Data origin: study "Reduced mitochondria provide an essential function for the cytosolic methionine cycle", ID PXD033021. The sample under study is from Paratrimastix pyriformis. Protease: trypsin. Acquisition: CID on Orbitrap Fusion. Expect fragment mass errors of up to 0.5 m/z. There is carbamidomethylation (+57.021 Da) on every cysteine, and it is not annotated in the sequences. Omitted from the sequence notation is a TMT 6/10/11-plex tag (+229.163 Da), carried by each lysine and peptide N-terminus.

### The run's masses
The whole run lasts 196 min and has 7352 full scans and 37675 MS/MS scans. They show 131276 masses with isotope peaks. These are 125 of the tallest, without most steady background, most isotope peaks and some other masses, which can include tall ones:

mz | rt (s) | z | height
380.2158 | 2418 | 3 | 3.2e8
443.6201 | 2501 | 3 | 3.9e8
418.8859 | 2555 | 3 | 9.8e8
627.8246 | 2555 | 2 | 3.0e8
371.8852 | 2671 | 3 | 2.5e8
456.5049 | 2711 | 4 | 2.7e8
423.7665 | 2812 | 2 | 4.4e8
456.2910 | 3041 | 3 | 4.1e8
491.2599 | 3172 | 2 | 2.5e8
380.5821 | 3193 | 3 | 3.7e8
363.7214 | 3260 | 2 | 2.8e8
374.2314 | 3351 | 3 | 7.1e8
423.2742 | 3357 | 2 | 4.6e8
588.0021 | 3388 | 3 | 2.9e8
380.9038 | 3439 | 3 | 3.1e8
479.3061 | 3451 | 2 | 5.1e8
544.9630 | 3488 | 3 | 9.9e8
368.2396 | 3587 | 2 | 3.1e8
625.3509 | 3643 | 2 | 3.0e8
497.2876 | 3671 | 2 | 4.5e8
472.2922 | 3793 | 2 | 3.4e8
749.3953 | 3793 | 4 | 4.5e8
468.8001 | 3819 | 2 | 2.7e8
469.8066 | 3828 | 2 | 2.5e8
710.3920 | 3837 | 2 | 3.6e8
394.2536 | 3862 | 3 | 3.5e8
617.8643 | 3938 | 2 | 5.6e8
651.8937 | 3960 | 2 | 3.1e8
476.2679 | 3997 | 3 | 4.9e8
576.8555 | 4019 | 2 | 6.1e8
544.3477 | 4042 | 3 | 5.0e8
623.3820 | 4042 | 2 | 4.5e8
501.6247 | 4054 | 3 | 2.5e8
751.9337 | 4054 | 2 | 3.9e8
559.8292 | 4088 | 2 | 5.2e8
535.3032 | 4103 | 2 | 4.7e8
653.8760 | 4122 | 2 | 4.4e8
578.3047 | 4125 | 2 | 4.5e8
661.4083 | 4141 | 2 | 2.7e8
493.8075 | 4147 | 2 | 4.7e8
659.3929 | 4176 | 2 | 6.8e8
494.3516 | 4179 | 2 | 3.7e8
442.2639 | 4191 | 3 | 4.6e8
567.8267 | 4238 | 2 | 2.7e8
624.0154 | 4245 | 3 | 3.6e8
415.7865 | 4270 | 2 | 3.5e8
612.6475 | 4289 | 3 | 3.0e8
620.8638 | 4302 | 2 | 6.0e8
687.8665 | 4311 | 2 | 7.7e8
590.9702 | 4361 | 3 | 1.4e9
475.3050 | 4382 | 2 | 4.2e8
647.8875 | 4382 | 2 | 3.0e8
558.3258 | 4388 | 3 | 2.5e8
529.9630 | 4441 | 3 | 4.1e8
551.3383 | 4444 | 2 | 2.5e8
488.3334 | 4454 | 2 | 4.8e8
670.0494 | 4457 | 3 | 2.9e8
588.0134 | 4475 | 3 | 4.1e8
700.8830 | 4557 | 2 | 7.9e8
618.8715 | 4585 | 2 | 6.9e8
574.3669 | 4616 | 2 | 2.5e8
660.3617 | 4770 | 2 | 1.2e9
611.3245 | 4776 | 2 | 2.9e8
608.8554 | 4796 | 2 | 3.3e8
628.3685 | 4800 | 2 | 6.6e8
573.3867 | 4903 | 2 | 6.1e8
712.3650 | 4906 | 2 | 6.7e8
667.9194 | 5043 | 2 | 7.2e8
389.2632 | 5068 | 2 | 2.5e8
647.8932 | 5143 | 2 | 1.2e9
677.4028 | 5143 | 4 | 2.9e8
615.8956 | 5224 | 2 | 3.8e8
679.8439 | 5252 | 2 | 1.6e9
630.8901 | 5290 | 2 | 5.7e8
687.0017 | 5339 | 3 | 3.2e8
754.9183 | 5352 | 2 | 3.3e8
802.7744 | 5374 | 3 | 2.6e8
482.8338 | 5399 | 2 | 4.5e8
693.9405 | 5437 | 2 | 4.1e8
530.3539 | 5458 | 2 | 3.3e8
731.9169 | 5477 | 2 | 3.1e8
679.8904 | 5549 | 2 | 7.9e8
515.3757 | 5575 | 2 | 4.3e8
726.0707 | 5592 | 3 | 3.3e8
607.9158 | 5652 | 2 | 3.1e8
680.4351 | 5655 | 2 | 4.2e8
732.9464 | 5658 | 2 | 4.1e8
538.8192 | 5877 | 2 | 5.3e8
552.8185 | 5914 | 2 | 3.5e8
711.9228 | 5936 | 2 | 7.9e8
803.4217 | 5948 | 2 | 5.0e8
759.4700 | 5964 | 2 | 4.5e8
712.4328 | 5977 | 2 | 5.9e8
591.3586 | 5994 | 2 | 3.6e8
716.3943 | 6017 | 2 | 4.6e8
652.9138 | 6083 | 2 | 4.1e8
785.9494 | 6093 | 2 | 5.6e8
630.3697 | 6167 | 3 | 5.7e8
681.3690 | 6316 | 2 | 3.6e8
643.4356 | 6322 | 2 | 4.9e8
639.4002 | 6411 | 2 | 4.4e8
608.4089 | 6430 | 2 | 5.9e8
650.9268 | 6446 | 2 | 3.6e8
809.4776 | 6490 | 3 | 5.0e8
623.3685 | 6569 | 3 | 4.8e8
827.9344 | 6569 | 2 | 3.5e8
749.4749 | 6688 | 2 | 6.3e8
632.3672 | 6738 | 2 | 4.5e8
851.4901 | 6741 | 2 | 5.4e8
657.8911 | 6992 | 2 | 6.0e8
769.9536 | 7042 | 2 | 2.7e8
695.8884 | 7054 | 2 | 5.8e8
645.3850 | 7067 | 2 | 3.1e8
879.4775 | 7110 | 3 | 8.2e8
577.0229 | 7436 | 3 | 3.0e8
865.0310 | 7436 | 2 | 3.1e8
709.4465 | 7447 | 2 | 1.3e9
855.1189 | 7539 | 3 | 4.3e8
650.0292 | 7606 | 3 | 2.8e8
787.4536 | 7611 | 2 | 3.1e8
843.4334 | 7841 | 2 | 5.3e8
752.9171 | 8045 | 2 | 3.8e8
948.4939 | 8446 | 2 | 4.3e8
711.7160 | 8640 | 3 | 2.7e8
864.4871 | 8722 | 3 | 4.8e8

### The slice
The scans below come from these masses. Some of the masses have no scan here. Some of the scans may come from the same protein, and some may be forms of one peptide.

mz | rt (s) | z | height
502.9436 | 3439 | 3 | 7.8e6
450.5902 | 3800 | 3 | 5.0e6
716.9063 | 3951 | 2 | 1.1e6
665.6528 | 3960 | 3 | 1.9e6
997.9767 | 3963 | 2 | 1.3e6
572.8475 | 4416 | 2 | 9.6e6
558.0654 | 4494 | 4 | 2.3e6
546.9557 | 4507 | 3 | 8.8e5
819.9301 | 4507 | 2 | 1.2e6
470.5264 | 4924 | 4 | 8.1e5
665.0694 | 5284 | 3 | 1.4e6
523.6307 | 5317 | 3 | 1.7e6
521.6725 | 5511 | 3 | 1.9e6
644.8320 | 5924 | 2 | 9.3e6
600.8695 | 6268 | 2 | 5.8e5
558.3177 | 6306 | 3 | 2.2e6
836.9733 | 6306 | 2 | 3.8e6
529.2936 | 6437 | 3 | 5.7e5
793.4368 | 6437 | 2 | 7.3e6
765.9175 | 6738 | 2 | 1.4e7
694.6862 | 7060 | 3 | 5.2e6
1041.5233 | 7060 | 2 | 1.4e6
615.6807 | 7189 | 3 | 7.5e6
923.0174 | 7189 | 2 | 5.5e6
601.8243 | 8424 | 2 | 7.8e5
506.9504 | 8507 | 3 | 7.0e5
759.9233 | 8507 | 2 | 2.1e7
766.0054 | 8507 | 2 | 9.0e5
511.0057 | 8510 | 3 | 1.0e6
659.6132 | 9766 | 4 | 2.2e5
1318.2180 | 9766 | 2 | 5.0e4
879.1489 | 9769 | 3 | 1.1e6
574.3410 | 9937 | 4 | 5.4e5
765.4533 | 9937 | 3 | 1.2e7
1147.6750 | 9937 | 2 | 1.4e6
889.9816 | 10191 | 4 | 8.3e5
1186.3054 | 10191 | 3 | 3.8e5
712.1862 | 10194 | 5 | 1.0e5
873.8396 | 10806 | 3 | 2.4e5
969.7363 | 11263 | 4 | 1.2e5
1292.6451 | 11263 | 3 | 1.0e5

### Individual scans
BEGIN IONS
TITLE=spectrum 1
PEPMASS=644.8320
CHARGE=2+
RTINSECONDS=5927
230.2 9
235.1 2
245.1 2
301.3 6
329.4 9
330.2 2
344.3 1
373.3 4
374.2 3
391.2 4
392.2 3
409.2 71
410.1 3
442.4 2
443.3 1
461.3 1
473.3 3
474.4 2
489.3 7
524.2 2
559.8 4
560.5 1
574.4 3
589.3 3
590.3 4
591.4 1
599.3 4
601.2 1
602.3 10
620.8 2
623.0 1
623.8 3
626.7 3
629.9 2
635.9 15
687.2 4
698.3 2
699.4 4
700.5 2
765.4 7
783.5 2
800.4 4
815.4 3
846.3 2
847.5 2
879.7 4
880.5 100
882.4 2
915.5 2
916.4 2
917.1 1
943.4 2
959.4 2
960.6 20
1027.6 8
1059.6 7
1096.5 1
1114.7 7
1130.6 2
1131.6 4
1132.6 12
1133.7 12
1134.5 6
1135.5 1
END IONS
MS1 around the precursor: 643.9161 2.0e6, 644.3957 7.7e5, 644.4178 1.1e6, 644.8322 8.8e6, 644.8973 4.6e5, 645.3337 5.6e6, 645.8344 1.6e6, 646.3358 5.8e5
Matches:
* VCIYDFSR [0.99]
From: glutamate--tRNA ligase (PAPYR_6554, A0ABQ8UM84)
Peaks accounted for: 409.2: y3, 687.2: y5, 800.4: y6, 960.6: y7, 329.4: b1, 489.3: b2, 602.3: b3, 765.4: b4, 880.5: b5, 1027.6: b6, 1114.7: b7, 245.1: y2-NH3, 391.2: y3-H2O, 301.3: a1, 574.4: a3, 635.9: parent-H2O++, 410.1: y3 13C

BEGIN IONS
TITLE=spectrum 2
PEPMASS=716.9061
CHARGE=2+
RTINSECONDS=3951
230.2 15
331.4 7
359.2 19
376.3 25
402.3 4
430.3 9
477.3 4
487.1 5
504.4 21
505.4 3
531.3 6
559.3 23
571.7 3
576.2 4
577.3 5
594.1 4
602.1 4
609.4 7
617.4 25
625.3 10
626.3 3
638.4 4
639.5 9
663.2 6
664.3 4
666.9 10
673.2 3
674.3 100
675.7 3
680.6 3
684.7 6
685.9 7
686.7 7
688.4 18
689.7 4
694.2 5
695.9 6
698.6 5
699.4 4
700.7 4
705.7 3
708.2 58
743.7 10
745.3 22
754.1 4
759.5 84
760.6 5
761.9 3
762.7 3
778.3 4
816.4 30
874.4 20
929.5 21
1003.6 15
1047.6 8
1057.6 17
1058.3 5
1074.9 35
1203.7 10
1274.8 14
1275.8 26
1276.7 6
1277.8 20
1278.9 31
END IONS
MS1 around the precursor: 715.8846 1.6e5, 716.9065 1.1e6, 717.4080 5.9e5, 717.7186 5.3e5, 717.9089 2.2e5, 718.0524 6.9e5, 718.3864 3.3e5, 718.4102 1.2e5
Matches:
* EAEDAALQK [0.99]
From: Calponin-homology (CH) domain-containing protein (PAPYR_215, A0ABQ8UVR9)
Peaks accounted for: 376.3: y1, 504.4: y2, 617.4: y3, 688.4: y4, 759.5: y5, 874.4: y6, 1003.6: y7, 359.2: b1, 430.3: b2, 559.3: b3, 674.3: b4, 745.3: b5, 816.4: b6, 929.5: b7, 331.4: a1, 402.3: a2, 531.3: a3, 1057.6: b8 or y8-NH3, 708.2: parent-H2O++, 505.4: y2 13C, 760.6: y5 13C

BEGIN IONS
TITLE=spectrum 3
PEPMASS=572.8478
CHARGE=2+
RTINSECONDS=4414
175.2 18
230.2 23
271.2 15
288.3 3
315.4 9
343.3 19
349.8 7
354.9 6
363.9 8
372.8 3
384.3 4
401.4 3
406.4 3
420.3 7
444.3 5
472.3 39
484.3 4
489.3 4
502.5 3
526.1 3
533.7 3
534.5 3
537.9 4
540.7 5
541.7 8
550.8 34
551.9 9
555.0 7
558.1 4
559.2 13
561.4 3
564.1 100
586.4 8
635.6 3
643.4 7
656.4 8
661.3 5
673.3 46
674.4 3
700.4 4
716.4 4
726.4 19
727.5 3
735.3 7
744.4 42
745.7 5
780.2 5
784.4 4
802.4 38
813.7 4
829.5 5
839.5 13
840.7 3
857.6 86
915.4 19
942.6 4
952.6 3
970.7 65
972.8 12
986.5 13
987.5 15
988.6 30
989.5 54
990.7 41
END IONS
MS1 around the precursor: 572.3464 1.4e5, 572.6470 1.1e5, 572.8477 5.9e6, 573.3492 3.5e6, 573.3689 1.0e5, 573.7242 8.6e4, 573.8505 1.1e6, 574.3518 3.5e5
Matches:
* LENGTIIR [0.99]
From: glutamate--tRNA ligase (PAPYR_6554, A0ABQ8UM84)
Peaks accounted for: 175.2: y1, 288.3: y2, 401.4: y3, 502.5: y4, 559.2: y5, 673.3: y6, 802.4: y7, 343.3: b1, 472.3: b2, 586.4: b3, 643.4: b4, 744.4: b5, 857.6: b6, 970.7: b7, 384.3: y3-NH3, 484.3: y4-H2O, 656.4: y6-NH3, 784.4: y7-H2O, 726.4: b5-H2O, 839.5: b6-H2O, 952.6: b7-H2O, 315.4: a1, 444.3: a2, 716.4: a5, 829.5: a6, 942.6: a7, 271.2: y2-NH3 or y5-H2O++, 564.1: parent-H2O++, 674.4: y6 13C, 840.7: b6-H2O 13C

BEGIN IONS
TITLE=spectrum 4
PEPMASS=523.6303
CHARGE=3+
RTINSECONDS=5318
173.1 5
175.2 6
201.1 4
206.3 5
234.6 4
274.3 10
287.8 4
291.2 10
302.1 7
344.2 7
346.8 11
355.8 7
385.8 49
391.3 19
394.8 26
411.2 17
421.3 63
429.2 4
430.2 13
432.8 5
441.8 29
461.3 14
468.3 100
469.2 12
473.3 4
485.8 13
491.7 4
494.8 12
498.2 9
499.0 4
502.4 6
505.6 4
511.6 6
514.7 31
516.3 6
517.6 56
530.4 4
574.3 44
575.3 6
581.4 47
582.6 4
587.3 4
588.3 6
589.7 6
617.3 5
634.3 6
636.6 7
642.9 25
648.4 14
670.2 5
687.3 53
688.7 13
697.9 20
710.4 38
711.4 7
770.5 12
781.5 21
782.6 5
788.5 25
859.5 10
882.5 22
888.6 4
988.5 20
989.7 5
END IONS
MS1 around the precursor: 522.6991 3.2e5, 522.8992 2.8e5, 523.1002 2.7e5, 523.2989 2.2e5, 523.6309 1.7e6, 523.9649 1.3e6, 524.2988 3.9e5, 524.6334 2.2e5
Matches:
* CALLTAELGHVR [0.99]
From: glutamate--tRNA ligase (PAPYR_6554, A0ABQ8UM84)
Peaks accounted for: 175.2: y1, 274.3: y2, 411.2: y3, 206.3: y3++, 468.3: y4, 234.6: y4++, 581.4: y5, 291.2: y5++, 710.4: y6, 355.8: y6++, 781.5: y7, 391.3: y7++, 882.5: y8, 441.8: y8++, 498.2: y9++, 461.3: b2, 574.3: b3, 687.3: b4, 788.5: b5, 394.8: b5++, 859.5: b6, 430.2: b6++, 988.5: b7, 494.8: b7++, 648.4: b10++, 697.9: b11++, 346.8: y6-H2O++, 770.5: b5-H2O, 421.3: b6-H2O++, 485.8: b7-H2O++, 517.6: parent-H2O+++, 469.2: y4 13C, 575.3: b3 13C, 582.6: y5 13C, 711.4: y6 13C, 782.6: y7 13C

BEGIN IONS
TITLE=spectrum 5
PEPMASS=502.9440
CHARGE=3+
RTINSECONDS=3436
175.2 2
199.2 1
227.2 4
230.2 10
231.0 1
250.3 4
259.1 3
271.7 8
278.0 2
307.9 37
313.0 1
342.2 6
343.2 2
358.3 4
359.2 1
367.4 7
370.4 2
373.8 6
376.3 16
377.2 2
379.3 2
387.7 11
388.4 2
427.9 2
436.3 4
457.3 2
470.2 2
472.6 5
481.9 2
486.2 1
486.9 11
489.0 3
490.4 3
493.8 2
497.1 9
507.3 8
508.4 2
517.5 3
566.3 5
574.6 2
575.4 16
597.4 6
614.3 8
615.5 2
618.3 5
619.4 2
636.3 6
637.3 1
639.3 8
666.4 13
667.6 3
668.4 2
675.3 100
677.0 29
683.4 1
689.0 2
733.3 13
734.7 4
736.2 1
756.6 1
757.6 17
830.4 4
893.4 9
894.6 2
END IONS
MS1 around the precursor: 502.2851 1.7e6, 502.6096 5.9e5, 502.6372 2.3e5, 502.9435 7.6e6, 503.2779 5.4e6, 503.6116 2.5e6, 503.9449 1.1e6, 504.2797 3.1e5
Matches:
* LRDCPEMK [0.99]
From: Long chain acyl-CoA synthetase 7 (PAPYR_5786, A0ABQ8UL13)
Peaks accounted for: 376.3: y1, 507.3: y2, 636.3: y3, 733.3: y4, 367.4: y4++, 893.4: y5, 250.3: b2++, 614.3: b3, 307.9: b3++, 387.7: b4++, 436.3: b5++, 566.3: b7++, 618.3: y3-H2O, 597.4: b3-NH3, 497.1: parent-H2O+++, 377.2: y1 13C, 508.4: y2 13C, 615.5: b3 13C, 619.4: y3-H2O 13C, 637.3: y3 13C

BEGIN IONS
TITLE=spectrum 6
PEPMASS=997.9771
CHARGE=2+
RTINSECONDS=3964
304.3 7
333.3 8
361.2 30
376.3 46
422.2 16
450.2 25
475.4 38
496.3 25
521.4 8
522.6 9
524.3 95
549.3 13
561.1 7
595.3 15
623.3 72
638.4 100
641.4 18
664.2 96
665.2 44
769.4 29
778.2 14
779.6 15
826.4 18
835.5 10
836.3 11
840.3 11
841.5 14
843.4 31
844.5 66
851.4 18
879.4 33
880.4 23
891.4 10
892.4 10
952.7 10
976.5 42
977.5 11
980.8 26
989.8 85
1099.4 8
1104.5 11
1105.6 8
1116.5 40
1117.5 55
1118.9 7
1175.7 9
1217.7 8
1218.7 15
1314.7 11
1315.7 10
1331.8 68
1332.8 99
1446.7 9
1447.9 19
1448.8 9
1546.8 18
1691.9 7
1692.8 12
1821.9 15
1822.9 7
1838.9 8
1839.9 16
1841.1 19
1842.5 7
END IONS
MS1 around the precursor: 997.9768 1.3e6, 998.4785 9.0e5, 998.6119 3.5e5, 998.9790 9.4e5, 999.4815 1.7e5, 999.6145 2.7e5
Matches:
* GYVDNTPQAQMQEER [0.99]
From: glutamate--tRNA ligase (PAPYR_6554, A0ABQ8UM84)
Peaks accounted for: 304.3: y2, 561.1: y4, 891.4: y7, 1116.5: y9, 1217.7: y10, 1331.8: y11, 1446.7: y12, 450.2: b2, 549.3: b3, 664.2: b4, 879.4: b6, 976.5: b7, 1104.5: b8, 1175.7: b9, 1691.9: b13, 1099.4: y9-NH3, 422.2: a2, 521.4: a3, 851.4: a6, 989.8: parent-NH3++, 665.2: b4 13C, 880.4: b6 13C, 977.5: b7 13C, 1105.6: b8 13C

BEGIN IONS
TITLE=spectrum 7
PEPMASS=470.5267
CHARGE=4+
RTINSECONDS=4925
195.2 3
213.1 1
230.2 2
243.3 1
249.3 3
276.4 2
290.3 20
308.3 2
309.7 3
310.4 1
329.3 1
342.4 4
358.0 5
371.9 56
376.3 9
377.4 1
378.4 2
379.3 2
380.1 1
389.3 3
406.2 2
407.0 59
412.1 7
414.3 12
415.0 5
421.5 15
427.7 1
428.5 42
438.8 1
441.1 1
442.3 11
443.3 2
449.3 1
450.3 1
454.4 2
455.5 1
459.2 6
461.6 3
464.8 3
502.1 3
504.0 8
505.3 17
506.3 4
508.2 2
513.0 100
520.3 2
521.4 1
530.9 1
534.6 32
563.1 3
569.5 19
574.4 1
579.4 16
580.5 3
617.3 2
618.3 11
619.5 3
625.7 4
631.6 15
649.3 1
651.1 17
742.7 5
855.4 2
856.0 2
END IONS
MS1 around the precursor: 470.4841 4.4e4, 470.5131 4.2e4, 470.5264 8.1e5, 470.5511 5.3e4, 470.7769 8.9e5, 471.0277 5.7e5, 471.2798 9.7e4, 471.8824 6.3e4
Matches:
* VLHYIPDGHIEK [0.99]
From: glutamate--tRNA ligase (PAPYR_6554, A0ABQ8UM84)
Peaks accounted for: 376.3: y1, 505.3: y2, 618.3: y3, 407.0: y5++, 513.0: y7++, 569.5: y8++, 651.1: y9++, 442.3: b2, 579.4: b3, 290.3: b3++, 371.9: b4++, 428.5: b5++, 534.6: b7++, 563.1: b8++, 631.6: b9++, 421.5: b9+++, 414.3: a2, 377.4: y1 13C, 443.3: b2 13C, 506.3: y2 13C, 580.5: b3 13C, 619.5: y3 13C

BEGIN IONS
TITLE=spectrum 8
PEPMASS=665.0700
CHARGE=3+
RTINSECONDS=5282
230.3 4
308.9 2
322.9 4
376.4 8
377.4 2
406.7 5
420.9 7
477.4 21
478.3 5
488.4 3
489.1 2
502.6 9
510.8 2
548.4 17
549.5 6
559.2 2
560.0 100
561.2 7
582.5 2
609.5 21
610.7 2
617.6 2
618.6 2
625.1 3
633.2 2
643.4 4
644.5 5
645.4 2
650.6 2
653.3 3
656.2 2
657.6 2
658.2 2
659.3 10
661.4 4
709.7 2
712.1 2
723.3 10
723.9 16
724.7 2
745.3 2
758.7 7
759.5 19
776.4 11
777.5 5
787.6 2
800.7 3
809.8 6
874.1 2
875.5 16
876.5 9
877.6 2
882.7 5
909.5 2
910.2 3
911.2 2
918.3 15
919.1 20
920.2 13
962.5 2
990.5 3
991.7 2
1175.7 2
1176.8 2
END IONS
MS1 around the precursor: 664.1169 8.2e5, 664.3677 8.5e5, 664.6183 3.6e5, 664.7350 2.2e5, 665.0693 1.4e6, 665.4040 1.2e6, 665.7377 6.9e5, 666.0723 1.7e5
Matches:
* GKPVYDVDLATK [0.99]
From: Calponin-homology (CH) domain-containing protein (PAPYR_215, A0ABQ8UVR9)
Peaks accounted for: 376.4: y1, 477.4: y2, 548.4: y3, 661.4: y4, 776.4: y5, 875.5: y6, 990.5: y7, 420.9: b4++, 502.6: b5++, 560.0: b6++, 609.5: b7++, 723.3: b9++, 809.8: b11++, 643.4: y4-H2O, 659.3: parent-H2O+++, 377.4: y1 13C, 478.3: y2 13C, 549.5: y3 13C, 777.5: y5 13C, 876.5: y6 13C, 991.7: y7 13C

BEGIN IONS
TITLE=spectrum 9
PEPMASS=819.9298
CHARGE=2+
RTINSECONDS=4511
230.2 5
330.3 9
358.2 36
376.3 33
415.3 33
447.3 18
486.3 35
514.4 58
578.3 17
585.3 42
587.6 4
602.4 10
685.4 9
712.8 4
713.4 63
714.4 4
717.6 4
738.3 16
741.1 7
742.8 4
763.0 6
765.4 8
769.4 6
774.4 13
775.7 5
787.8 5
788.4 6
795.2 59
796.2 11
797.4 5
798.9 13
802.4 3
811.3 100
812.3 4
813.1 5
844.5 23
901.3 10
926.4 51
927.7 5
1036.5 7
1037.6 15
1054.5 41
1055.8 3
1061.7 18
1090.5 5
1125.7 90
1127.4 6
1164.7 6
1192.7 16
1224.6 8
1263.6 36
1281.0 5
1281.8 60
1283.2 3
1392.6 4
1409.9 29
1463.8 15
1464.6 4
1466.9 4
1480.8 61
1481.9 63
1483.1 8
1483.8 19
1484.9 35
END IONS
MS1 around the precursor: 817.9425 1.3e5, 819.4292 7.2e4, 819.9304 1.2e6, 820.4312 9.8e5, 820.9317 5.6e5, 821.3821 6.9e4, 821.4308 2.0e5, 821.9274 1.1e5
Matches:
* QGVAQMGCMAK [0.99]
From: Long chain acyl-CoA synthetase 7 (PAPYR_5786, A0ABQ8UL13)
Peaks accounted for: 376.3: y1, 447.3: y2, 578.3: y3, 738.3: y4, 795.2: y5, 926.4: y6, 1054.5: y7, 1125.7: y8, 1224.6: y9, 1281.8: y10, 358.2: b1, 415.3: b2, 514.4: b3, 585.3: b4, 713.4: b5, 844.5: b6, 1061.7: b8, 1192.7: b9, 1263.6: b10, 1036.5: y7-H2O, 1037.6: y7-NH3, 330.3: a1, 486.3: a3, 685.4: a5, 811.3: parent-H2O++, 714.4: b5 13C, 796.2: y5 13C

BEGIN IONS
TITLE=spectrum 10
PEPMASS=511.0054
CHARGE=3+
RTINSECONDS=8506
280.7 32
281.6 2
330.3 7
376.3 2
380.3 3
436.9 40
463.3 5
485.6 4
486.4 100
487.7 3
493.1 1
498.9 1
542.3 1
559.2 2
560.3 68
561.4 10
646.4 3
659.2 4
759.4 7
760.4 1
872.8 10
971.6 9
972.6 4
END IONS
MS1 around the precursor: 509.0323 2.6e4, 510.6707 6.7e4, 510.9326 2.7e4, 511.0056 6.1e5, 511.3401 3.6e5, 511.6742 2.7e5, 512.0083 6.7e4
Matches:
* FVVALIVPSK [0.99]
From: Long chain acyl-CoA synthetase 7 (PAPYR_5786, A0ABQ8UL13)
Peaks accounted for: 376.3: y1, 463.3: y2, 560.3: y3, 280.7: y3++, 330.3: y4++, 646.4: b4, 759.4: b5, 380.3: b5++, 436.9: b6++, 971.6: b7, 486.4: b7++, 561.4: y3 13C, 760.4: b5 13C, 972.6: b7 13C

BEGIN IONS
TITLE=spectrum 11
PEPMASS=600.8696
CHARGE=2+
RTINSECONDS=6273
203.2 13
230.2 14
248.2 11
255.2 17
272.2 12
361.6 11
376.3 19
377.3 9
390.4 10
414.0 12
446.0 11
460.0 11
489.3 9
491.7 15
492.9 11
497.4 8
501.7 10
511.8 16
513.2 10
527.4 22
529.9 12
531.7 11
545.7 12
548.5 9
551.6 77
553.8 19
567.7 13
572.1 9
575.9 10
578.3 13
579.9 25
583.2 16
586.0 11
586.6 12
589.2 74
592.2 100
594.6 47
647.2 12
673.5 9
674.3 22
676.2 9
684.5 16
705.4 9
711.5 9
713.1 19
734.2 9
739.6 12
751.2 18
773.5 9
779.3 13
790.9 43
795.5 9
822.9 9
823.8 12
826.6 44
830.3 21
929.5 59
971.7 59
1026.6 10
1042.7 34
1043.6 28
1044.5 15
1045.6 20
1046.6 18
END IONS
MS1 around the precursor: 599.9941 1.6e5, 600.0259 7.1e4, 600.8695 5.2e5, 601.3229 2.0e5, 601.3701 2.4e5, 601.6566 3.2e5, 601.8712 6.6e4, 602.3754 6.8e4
Matches:
* PSLFVGVPR [0.99]
From: Long chain acyl-CoA synthetase 7 (PAPYR_5786, A0ABQ8UL13)
Peaks accounted for: 272.2: y2, 773.5: b5, 830.3: b6, 929.5: b7, 1026.6: b8, 527.4: b3 or y5, 674.3: y6 or b4, 592.2: parent-H2O++

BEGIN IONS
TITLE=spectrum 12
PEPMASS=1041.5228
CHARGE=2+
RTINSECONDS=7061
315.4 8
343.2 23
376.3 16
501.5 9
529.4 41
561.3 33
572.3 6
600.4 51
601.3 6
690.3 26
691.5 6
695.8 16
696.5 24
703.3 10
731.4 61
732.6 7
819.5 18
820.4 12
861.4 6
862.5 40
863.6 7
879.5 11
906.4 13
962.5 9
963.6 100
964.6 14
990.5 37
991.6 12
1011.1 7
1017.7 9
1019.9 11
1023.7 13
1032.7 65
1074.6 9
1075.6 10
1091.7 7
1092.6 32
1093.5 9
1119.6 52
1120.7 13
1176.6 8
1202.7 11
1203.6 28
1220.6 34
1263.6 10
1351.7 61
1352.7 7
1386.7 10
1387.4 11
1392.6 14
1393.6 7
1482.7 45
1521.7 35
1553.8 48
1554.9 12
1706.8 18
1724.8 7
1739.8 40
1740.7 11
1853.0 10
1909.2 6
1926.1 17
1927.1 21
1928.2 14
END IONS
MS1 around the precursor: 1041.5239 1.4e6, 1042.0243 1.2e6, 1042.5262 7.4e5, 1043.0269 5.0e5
Matches:
* LWAMMQEGSEEGQK [0.99]
From: glutamate--tRNA ligase (PAPYR_6554, A0ABQ8UM84)
Peaks accounted for: 376.3: y1, 561.3: y3, 690.3: y4, 819.5: y5, 906.4: y6, 963.6: y7, 1092.6: y8, 1220.6: y9, 1351.7: y10, 1482.7: y11, 1553.8: y12, 1739.8: y13, 343.2: b1, 529.4: b2, 600.4: b3, 731.4: b4, 862.5: b5, 990.5: b6, 1119.6: b7, 1176.6: b8, 1263.6: b9, 1392.6: b10, 1521.7: b11, 1706.8: b13, 1074.6: y8-H2O, 1075.6: y8-NH3, 1202.7: y9-H2O, 1203.6: y9-NH3, 861.4: y13-H2O++, 315.4: a1, 501.5: a2, 572.3: a3, 962.5: a6, 1091.7: a7, 1032.7: parent-H2O++, 601.3: b3 13C, 691.5: y4 13C, 732.6: b4 13C, 820.4: y5 13C, 863.6: b5 13C, 964.6: y7 13C, 991.6: b6 13C, 1093.5: y8 13C, 1120.7: b7 13C, 1352.7: y10 13C, 1393.6: b10 13C, 1554.9: y12 13C, 1740.7: y13 13C

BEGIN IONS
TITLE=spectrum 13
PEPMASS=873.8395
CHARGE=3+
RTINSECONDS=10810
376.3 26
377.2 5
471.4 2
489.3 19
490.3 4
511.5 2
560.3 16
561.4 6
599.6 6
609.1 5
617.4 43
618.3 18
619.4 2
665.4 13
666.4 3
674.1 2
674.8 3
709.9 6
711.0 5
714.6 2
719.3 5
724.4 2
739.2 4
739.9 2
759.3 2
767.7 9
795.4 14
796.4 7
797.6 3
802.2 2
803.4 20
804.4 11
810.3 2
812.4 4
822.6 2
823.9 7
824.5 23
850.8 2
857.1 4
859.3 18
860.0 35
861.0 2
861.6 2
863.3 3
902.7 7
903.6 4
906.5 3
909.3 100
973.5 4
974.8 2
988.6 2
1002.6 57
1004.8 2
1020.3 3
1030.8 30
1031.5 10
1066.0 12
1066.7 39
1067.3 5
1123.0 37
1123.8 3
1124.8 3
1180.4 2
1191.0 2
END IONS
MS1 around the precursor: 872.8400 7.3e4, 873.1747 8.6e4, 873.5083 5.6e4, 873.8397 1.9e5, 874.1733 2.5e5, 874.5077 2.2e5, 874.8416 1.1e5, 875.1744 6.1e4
Matches:
* TFM[Oxidation]VAPQLTLADLAVWGALK [0.99]
From: glutamate--tRNA ligase (PAPYR_6554, A0ABQ8UM84)
Peaks accounted for: 376.3: y1, 489.3: y2, 560.3: y3, 617.4: y4, 803.4: y5, 902.7: y6, 973.5: y7, 724.4: b4, 795.4: b5, 709.9: b11++, 767.7: b12++, 859.3: b14++, 909.3: b15++, 1030.8: b17++, 1066.0: b18++, 1123.0: b19++, 471.4: y2-H2O, 665.4: b10-H2O++, 377.2: y1 13C, 490.3: y2 13C, 561.4: y3 13C, 618.3: y4 13C, 796.4: b5 13C, 804.4: y5 13C, 903.6: y6 13C

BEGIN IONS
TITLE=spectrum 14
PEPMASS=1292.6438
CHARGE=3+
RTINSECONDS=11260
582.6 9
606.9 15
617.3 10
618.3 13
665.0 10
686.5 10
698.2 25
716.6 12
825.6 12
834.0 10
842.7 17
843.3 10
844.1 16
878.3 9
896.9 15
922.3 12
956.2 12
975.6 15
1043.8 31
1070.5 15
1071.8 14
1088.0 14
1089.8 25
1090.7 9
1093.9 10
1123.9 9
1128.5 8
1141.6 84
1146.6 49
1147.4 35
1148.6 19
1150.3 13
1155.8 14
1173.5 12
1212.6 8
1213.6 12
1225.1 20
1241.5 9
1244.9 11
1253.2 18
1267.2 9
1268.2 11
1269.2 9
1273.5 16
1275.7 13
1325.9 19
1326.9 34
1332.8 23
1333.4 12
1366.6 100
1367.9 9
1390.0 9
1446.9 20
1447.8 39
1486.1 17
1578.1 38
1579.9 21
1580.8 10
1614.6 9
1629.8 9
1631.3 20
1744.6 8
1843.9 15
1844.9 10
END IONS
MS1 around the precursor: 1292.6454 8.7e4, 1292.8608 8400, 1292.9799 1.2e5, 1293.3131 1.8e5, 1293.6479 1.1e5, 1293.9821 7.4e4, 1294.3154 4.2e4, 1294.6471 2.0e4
Matches:
* ILLEQEDAALCQAGTEITLMNWGNCVVDEVVR [0.90]
From: glutamate--tRNA ligase (PAPYR_6554, A0ABQ8UM84)
Peaks accounted for: 617.3: y5, 716.6: y6, 975.6: y8, 1089.8: y9, 1146.6: y10, 1446.9: y12, 1578.1: y13, 1070.5: b7, 1212.6: b9, 1325.9: b10, 1093.9: b18++, 1150.3: b19++, 1141.6: b8 or b19-H2O++, 1332.8: y11 or y23++, 1090.7: y9 13C

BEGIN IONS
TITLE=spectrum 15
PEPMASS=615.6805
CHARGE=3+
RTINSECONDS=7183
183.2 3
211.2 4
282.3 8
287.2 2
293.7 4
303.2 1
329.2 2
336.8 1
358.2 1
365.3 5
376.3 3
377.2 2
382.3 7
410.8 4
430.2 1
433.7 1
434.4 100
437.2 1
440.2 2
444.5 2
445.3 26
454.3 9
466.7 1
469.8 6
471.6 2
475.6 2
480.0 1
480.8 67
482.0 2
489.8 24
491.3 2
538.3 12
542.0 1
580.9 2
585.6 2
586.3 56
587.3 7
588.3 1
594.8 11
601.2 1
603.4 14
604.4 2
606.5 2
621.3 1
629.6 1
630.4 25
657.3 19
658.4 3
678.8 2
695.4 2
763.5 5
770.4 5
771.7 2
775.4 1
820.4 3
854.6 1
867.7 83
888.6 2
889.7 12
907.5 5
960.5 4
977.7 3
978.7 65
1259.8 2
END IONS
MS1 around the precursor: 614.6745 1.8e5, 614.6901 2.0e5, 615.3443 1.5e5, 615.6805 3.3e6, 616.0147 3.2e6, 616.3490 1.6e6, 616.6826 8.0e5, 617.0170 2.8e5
Matches:
* FILCGSAPLAPSVQR [0.99]
From: Long chain acyl-CoA synthetase 7 (PAPYR_5786, A0ABQ8UL13)
Peaks accounted for: 586.3: y5, 293.7: y5++, 657.3: y6, 770.4: y7, 867.7: y8, 434.4: y8++, 469.8: y9++, 603.4: b3, 763.5: b4, 382.3: b4++, 820.4: b5, 410.8: b5++, 907.5: b6, 454.3: b6++, 978.7: b7, 489.8: b7++, 538.3: b8++, 594.8: b9++, 630.4: b10++, 960.5: b7-H2O, 480.8: b7-H2O++, 587.3: y5 13C, 604.4: b3 13C, 658.4: y6 13C

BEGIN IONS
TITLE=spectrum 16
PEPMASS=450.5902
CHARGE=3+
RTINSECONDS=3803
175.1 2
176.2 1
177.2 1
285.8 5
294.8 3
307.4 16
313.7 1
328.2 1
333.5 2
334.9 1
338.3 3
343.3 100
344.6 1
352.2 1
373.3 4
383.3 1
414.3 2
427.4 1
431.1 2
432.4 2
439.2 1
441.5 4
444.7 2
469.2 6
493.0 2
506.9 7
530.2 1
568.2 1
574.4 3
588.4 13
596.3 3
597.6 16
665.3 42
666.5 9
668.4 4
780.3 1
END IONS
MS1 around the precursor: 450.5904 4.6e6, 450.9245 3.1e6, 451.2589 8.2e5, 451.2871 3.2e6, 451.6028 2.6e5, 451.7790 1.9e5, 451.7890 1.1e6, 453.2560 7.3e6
Matches:
* ALRDPVMYR [0.99]
From: glutamate--tRNA ligase (PAPYR_6554, A0ABQ8UM84)
Peaks accounted for: 175.1: y1, 338.3: y2, 469.2: y3, 665.3: y5, 414.3: b2, 285.8: b3++, 343.3: b4++, 441.5: b6++, 506.9: b7++, 588.4: b8++, 668.4: b4-NH3, 444.7: parent-H2O+++

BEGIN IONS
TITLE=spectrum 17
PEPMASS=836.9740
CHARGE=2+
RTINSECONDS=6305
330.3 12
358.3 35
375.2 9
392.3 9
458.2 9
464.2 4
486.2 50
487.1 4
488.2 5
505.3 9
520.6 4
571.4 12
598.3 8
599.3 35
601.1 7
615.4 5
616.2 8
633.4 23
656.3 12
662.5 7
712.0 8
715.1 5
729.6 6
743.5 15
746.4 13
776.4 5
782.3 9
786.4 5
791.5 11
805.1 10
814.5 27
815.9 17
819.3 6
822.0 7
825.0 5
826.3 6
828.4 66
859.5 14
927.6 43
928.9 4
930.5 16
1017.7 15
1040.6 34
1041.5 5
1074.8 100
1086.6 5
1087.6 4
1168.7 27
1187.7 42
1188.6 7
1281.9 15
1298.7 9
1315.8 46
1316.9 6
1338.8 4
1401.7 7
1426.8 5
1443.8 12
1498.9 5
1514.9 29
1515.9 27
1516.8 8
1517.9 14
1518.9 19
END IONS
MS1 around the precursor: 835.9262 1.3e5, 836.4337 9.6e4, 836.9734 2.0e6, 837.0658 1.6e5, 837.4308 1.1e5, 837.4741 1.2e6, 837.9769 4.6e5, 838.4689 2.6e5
Matches:
* QQIGSALIQLGCR [0.99]
From: Long chain acyl-CoA synthetase 7 (PAPYR_5786, A0ABQ8UL13)
Peaks accounted for: 392.3: y3, 505.3: y4, 633.4: y5, 746.4: y6, 859.5: y7, 930.5: y8, 1017.7: y9, 1074.8: y10, 1187.7: y11, 1315.8: y12, 358.3: b1, 486.2: b2, 599.3: b3, 656.3: b4, 743.5: b5, 814.5: b6, 927.6: b7, 1040.6: b8, 1168.7: b9, 1281.9: b10, 1338.8: b11, 1498.9: b12, 375.2: y3-NH3, 488.2: y4-NH3, 615.4: y5-H2O, 616.2: y5-NH3, 1298.7: y12-NH3, 330.3: a1, 458.2: a2, 571.4: a3, 828.4: parent-H2O++, 487.1: b2 13C, 1041.5: b8 13C, 1188.6: y11 13C, 1316.9: y12 13C

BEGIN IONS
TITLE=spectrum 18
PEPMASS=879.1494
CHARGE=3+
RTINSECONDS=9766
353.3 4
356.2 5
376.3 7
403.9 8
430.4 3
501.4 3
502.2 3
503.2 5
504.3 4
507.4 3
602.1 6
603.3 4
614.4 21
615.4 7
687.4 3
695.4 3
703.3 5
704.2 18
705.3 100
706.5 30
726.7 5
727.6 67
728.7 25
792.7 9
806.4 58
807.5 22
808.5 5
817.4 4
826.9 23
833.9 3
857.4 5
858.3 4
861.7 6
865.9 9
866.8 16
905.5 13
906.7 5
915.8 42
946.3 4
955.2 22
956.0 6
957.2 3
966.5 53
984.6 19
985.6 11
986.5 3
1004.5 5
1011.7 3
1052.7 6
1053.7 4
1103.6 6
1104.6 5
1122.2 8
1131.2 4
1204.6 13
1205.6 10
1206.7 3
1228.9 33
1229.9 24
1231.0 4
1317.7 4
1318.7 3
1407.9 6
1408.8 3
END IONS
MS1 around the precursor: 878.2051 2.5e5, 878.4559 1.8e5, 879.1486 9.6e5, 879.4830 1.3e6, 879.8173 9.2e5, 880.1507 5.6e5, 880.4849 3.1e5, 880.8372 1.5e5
Matches:
* SLALLPCPFPEEFVTPTMK [0.99]
From: Long chain acyl-CoA synthetase 7 (PAPYR_5786, A0ABQ8UL13)
Peaks accounted for: 376.3: y1, 507.4: y2, 705.3: y4, 353.3: y4++, 806.4: y5, 905.5: y6, 1052.7: y7, 1407.9: y10, 704.2: y10++, 826.9: y12++, 955.2: y14++, 1011.7: y15++, 1103.6: y17++, 430.4: b2, 501.4: b3, 614.4: b4, 727.6: b5, 984.6: b7, 1228.9: b9, 792.7: b12++, 865.9: b13++, 915.8: b14++, 966.5: b15++, 687.4: y4-H2O, 615.4: b4 13C, 728.7: b5 13C, 807.5: y5 13C, 906.7: y6 13C, 985.6: b7 13C, 1229.9: b9 13C, 1408.8: y10 13C

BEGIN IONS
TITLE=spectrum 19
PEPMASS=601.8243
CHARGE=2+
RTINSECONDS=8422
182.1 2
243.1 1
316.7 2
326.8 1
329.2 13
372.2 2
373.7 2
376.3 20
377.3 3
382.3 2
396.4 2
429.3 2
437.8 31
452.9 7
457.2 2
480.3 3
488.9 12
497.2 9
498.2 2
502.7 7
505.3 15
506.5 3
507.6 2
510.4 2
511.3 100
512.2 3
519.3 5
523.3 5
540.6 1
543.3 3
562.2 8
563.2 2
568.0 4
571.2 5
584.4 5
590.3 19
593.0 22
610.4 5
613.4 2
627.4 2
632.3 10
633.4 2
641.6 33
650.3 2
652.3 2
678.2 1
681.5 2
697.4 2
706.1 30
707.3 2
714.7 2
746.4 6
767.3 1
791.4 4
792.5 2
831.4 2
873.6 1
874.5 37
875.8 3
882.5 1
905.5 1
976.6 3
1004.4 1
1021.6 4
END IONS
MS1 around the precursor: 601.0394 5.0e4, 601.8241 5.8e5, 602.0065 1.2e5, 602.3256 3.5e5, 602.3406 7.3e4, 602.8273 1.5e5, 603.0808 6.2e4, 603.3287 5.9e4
Matches:
* AAFLNQFY [0.99]
From: glutamate--tRNA ligase (PAPYR_6554, A0ABQ8UM84)
Peaks accounted for: 329.2: y2, 457.2: y3, 571.2: y4, 831.4: y6, 372.2: b2, 519.3: b3, 632.3: b4, 746.4: b5, 874.5: b6, 1021.6: b7, 593.0: parent-H2O++, 633.4: b4 13C

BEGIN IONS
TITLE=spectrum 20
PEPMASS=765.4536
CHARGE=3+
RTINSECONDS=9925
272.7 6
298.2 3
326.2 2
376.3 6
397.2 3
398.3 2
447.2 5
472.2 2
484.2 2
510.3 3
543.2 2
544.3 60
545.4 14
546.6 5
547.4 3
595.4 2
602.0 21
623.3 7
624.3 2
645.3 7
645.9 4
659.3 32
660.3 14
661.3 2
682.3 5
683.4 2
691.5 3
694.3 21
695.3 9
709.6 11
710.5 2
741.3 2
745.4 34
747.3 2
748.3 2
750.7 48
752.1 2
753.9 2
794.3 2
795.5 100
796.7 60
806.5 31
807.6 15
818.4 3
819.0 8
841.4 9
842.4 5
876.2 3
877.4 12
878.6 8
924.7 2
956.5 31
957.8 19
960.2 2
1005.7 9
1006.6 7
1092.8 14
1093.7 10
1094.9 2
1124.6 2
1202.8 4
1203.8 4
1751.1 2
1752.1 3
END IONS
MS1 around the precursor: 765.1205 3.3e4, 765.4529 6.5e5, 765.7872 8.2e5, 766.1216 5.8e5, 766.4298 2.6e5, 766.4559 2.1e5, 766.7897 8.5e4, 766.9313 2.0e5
Matches:
* EIPLIPISPDLAFDPAK [0.99]
From: glutamate--tRNA ligase (PAPYR_6554, A0ABQ8UM84)
Peaks accounted for: 376.3: y1, 447.2: y2, 544.3: y3, 272.7: y3++, 659.3: y4, 806.5: y5, 877.4: y6, 1202.8: y9, 602.0: y9++, 645.3: y10++, 750.7: y12++, 472.2: b2, 682.3: b4, 795.5: b5, 1005.7: b7, 1092.8: b8, 709.6: b11++, 745.4: b12++, 818.4: b13++, 1751.1: b14, 876.2: b14++, 924.7: b15++, 741.3: y12-H2O++, 545.4: y3 13C, 660.3: y4 13C, 683.4: b4 13C, 807.6: y5 13C, 1006.6: b7 13C, 1093.7: b8 13C, 1203.8: y9 13C, 1752.1: b14 13C

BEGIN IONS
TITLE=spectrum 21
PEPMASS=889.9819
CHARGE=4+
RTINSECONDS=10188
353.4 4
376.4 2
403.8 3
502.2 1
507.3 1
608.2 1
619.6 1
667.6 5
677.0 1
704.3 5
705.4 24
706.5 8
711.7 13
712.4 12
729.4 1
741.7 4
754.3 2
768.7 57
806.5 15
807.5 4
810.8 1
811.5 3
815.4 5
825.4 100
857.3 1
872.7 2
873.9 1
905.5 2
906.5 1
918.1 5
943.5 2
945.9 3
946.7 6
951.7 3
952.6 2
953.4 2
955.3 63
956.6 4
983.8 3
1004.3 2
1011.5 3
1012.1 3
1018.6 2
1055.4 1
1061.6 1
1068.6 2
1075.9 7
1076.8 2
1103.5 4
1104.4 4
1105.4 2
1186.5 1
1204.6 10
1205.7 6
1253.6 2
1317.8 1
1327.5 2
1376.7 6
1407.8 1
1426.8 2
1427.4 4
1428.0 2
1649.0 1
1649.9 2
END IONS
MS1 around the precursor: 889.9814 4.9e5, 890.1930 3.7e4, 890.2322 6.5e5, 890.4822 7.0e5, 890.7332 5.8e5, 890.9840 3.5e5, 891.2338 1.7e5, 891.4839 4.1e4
Against scan 18, this peptide measures about 921.47 Da heavier. The peaks in common include scan 18's y1, y4, y4++, y5, y10++, y14++, y15++ and y17++. Moved by the same mass: scan 18's b5 to 1649.0 (b13 here).
Matches:
* LNHFEIPASLALLPCPFPEEFVTPTMK [0.99]
From: Long chain acyl-CoA synthetase 7 (PAPYR_5786, A0ABQ8UL13)
Peaks accounted for: 376.4: y1, 705.4: y4, 353.4: y4++, 806.5: y5, 403.8: y5++, 704.3: y10++, 955.3: y14++, 1011.5: y15++, 1103.5: y17++, 983.8: b6, 711.7: b11++, 768.7: b12++, 1649.0: b13, 825.4: b13++, 953.4: b15++, 1075.9: b17++, 706.5: y4 13C, 807.5: y5 13C

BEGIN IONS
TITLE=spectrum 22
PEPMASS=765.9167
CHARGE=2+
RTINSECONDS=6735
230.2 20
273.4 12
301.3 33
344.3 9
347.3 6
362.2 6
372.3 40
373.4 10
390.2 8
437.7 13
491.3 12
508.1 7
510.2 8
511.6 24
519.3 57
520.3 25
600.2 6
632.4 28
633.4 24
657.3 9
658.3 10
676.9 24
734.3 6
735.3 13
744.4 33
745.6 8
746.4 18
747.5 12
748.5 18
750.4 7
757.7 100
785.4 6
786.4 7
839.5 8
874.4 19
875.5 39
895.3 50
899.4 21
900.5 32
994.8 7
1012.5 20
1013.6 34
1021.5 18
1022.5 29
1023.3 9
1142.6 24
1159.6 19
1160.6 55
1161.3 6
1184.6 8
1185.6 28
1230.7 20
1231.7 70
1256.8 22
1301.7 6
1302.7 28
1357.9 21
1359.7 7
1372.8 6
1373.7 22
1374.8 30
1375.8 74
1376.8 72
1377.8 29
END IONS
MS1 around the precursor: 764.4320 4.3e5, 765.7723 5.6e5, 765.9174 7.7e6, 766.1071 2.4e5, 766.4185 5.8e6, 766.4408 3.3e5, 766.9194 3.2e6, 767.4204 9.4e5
Relative to scan 19, this peptide measures about 328.18 Da heavier. The peaks in common include that scan's b2, b3, b4, b5, b6 and b7. Moved by the same mass: scan 19's y2 to 657.3 (y5 here), y3 to 785.4 (y6 here), y4 to 899.4 (y7 here), y6 to 1159.6 (y9 here).
Matches:
* AAFLNQFYATR [0.99]
From: glutamate--tRNA ligase (PAPYR_6554, A0ABQ8UM84)
Peaks accounted for: 347.3: y3, 510.2: y4, 657.3: y5, 785.4: y6, 899.4: y7, 1012.5: y8, 1159.6: y9, 1230.7: y10, 301.3: b1, 372.3: b2, 519.3: b3, 632.4: b4, 746.4: b5, 874.4: b6, 1021.5: b7, 1184.6: b8, 1142.6: y9-NH3, 273.4: a1, 344.3: a2, 491.3: a3, 373.4: b2 13C, 520.3: b3 13C

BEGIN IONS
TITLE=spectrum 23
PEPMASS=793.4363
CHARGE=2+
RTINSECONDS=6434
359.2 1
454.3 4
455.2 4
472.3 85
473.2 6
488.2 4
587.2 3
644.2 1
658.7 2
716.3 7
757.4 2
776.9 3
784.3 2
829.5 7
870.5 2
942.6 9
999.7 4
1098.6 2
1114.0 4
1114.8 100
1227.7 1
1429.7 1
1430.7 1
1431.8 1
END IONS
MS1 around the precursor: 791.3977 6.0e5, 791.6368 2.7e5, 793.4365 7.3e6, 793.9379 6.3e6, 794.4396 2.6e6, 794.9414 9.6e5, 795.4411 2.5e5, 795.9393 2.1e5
Matches:
* EEVELLGDPSLR [0.99]
From: glutamate--tRNA ligase (PAPYR_6554, A0ABQ8UM84)
Peaks accounted for: 472.3: y4, 870.5: y8, 1098.6: y10, 359.2: b1, 488.2: b2, 716.3: b4, 829.5: b5, 942.6: b6, 1114.8: b8, 454.3: y4-H2O, 455.2: y4-NH3, 784.3: parent-H2O++, 473.2: y4 13C

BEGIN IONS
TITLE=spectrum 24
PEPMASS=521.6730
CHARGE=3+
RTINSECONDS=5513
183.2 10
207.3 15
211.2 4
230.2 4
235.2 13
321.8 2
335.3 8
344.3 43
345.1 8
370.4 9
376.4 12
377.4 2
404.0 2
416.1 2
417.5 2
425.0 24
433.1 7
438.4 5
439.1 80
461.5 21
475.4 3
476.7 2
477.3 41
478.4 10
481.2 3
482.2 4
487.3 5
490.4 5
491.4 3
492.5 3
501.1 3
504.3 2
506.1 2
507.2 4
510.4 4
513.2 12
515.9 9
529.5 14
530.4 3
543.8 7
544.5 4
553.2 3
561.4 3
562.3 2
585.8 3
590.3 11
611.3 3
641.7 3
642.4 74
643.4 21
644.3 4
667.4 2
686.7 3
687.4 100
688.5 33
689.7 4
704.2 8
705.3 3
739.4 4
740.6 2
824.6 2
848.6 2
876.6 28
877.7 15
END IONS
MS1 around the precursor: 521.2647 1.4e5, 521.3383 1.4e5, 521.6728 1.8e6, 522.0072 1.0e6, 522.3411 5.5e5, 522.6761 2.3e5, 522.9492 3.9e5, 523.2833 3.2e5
Matches:
* VSLIPHPITK [0.99]
From: glutamate--tRNA ligase (PAPYR_6554, A0ABQ8UM84)
Peaks accounted for: 376.4: y1, 477.3: y2, 590.3: y3, 687.4: y4, 344.3: y4++, 824.6: y5, 461.5: y6++, 529.5: b3, 642.4: b4, 370.4: b5++, 876.6: b6, 439.1: b6++, 487.3: b7++, 543.8: b8++, 515.9: parent-H2O+++, 377.4: y1 13C, 478.4: y2 13C, 530.4: b3 13C, 643.4: b4 13C, 688.5: y4 13C, 877.7: b6 13C

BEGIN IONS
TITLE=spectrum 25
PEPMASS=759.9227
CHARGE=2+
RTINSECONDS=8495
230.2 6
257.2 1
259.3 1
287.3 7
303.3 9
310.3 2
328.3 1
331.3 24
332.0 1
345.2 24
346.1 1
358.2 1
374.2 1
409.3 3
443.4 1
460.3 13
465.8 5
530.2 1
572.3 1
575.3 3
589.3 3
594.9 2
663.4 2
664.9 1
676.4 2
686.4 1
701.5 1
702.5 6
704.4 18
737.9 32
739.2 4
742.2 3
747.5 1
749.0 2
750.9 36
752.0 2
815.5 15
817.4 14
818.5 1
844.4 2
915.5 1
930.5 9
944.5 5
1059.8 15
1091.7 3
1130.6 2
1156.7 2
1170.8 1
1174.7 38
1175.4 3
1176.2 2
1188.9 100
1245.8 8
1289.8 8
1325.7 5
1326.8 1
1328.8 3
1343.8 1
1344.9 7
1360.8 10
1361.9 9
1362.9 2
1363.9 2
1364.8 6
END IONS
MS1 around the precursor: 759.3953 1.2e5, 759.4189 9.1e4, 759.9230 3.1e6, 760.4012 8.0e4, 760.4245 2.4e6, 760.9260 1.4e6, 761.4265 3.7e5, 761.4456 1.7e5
Matches:
* TPFELIEDAVR [0.99]
From: Long chain acyl-CoA synthetase 7 (PAPYR_5786, A0ABQ8UL13)
Peaks accounted for: 345.2: y3, 460.3: y4, 589.3: y5, 702.5: y6, 815.5: y7, 944.5: y8, 1091.7: y9, 1188.9: y10, 594.9: y10++, 331.3: b1, 575.3: b3, 704.4: b4, 817.4: b5, 930.5: b6, 1059.8: b7, 1174.7: b8, 1245.8: b9, 1344.9: b10, 303.3: a1, 750.9: parent-H2O++, 818.5: b5 13C

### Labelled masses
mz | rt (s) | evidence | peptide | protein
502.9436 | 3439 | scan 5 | LRDCPEMK | Long chain acyl-CoA synthetase 7 (A0ABQ8UL13)
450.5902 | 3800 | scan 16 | ALRDPVMYR | glutamate--tRNA ligase (A0ABQ8UM84)
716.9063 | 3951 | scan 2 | EAEDAALQK | Calponin-homology (CH) domain-containing protein (A0ABQ8UVR9)
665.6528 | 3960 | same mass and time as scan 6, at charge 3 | GYVDNTPQAQMQEER | glutamate--tRNA ligase (A0ABQ8UM84)
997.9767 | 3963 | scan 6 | GYVDNTPQAQMQEER | glutamate--tRNA ligase (A0ABQ8UM84)
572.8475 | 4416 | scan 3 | LENGTIIR | glutamate--tRNA ligase (A0ABQ8UM84)
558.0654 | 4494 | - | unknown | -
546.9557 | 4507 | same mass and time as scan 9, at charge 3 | QGVAQMGCMAK | Long chain acyl-CoA synthetase 7 (A0ABQ8UL13)
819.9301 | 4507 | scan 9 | QGVAQMGCMAK | Long chain acyl-CoA synthetase 7 (A0ABQ8UL13)
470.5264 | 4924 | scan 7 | VLHYIPDGHIEK | glutamate--tRNA ligase (A0ABQ8UM84)
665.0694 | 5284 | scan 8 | GKPVYDVDLATK | Calponin-homology (CH) domain-containing protein (A0ABQ8UVR9)
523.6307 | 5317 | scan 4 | CALLTAELGHVR | glutamate--tRNA ligase (A0ABQ8UM84)
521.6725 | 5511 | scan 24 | VSLIPHPITK | glutamate--tRNA ligase (A0ABQ8UM84)
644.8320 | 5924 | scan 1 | VCIYDFSR | glutamate--tRNA ligase (A0ABQ8UM84)
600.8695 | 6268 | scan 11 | PSLFVGVPR | Long chain acyl-CoA synthetase 7 (A0ABQ8UL13)
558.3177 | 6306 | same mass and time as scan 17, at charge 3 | QQIGSALIQLGCR | Long chain acyl-CoA synthetase 7 (A0ABQ8UL13)
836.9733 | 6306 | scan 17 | QQIGSALIQLGCR | Long chain acyl-CoA synthetase 7 (A0ABQ8UL13)
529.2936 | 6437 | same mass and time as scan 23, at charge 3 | EEVELLGDPSLR | glutamate--tRNA ligase (A0ABQ8UM84)
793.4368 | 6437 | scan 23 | EEVELLGDPSLR | glutamate--tRNA ligase (A0ABQ8UM84)
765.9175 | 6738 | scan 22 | AAFLNQFYATR | glutamate--tRNA ligase (A0ABQ8UM84)
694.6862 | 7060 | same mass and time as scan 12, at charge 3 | LWAMMQEGSEEGQK | glutamate--tRNA ligase (A0ABQ8UM84)
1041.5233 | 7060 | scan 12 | LWAMMQEGSEEGQK | glutamate--tRNA ligase (A0ABQ8UM84)
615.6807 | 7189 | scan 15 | FILCGSAPLAPSVQR | Long chain acyl-CoA synthetase 7 (A0ABQ8UL13)
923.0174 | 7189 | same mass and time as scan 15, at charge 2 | FILCGSAPLAPSVQR | Long chain acyl-CoA synthetase 7 (A0ABQ8UL13)
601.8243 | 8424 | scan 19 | AAFLNQFY | glutamate--tRNA ligase (A0ABQ8UM84)
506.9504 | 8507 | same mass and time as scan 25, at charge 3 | TPFELIEDAVR | Long chain acyl-CoA synthetase 7 (A0ABQ8UL13)
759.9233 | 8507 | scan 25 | TPFELIEDAVR | Long chain acyl-CoA synthetase 7 (A0ABQ8UL13)
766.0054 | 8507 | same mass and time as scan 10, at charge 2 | FVVALIVPSK | Long chain acyl-CoA synthetase 7 (A0ABQ8UL13)
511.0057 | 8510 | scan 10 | FVVALIVPSK | Long chain acyl-CoA synthetase 7 (A0ABQ8UL13)
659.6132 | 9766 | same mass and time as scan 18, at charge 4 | SLALLPCPFPEEFVTPTMK | Long chain acyl-CoA synthetase 7 (A0ABQ8UL13)
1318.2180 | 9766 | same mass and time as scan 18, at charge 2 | SLALLPCPFPEEFVTPTMK | Long chain acyl-CoA synthetase 7 (A0ABQ8UL13)
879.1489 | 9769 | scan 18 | SLALLPCPFPEEFVTPTMK | Long chain acyl-CoA synthetase 7 (A0ABQ8UL13)
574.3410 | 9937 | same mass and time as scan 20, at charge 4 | EIPLIPISPDLAFDPAK | glutamate--tRNA ligase (A0ABQ8UM84)
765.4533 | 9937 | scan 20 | EIPLIPISPDLAFDPAK | glutamate--tRNA ligase (A0ABQ8UM84)
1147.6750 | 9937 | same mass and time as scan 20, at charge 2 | EIPLIPISPDLAFDPAK | glutamate--tRNA ligase (A0ABQ8UM84)
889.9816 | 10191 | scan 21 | LNHFEIPASLALLPCPFPEEFVTPTMK | Long chain acyl-CoA synthetase 7 (A0ABQ8UL13)
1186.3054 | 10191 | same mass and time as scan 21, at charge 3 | LNHFEIPASLALLPCPFPEEFVTPTMK | Long chain acyl-CoA synthetase 7 (A0ABQ8UL13)
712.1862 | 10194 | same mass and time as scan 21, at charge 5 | LNHFEIPASLALLPCPFPEEFVTPTMK | Long chain acyl-CoA synthetase 7 (A0ABQ8UL13)
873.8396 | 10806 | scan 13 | TFM[Oxidation]VAPQLTLADLAVWGALK | glutamate--tRNA ligase (A0ABQ8UM84)
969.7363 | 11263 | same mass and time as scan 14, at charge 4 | ILLEQEDAALCQAGTEITLMNWGNCVVDEVVR | glutamate--tRNA ligase (A0ABQ8UM84)
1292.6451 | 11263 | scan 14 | ILLEQEDAALCQAGTEITLMNWGNCVVDEVVR | glutamate--tRNA ligase (A0ABQ8UM84)

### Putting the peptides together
- Scans 1, 3, 4, 6, 7, 12, 13, 14, 16, 19, 20, 22, 23 and 24: 14 peptides of glutamate--tRNA ligase (PAPYR_6554, A0ABQ8UM84). These scans cover residues 13-24, 39-46, 108-127, 211-227, 262-272, 334-348, 367-380, 395-413, 463-470, 597-628, 695-706 and 736-747 of its 756 residues.
- Scans 2 and 8: 2 peptides of Calponin-homology (CH) domain-containing protein (PAPYR_215, A0ABQ8UVR9). These scans cover residues 25-36 and 1095-1103 of its 1339 residues.
- Scans 5, 9, 10, 11, 15, 17, 18, 21 and 25: 9 peptides of Long chain acyl-CoA synthetase 7 (PAPYR_5786, A0ABQ8UL13). These scans cover residues 27-37, 72-84, 340-348, 359-369, 415-429, 477-484, 584-593 and 638-664 of its 722 residues.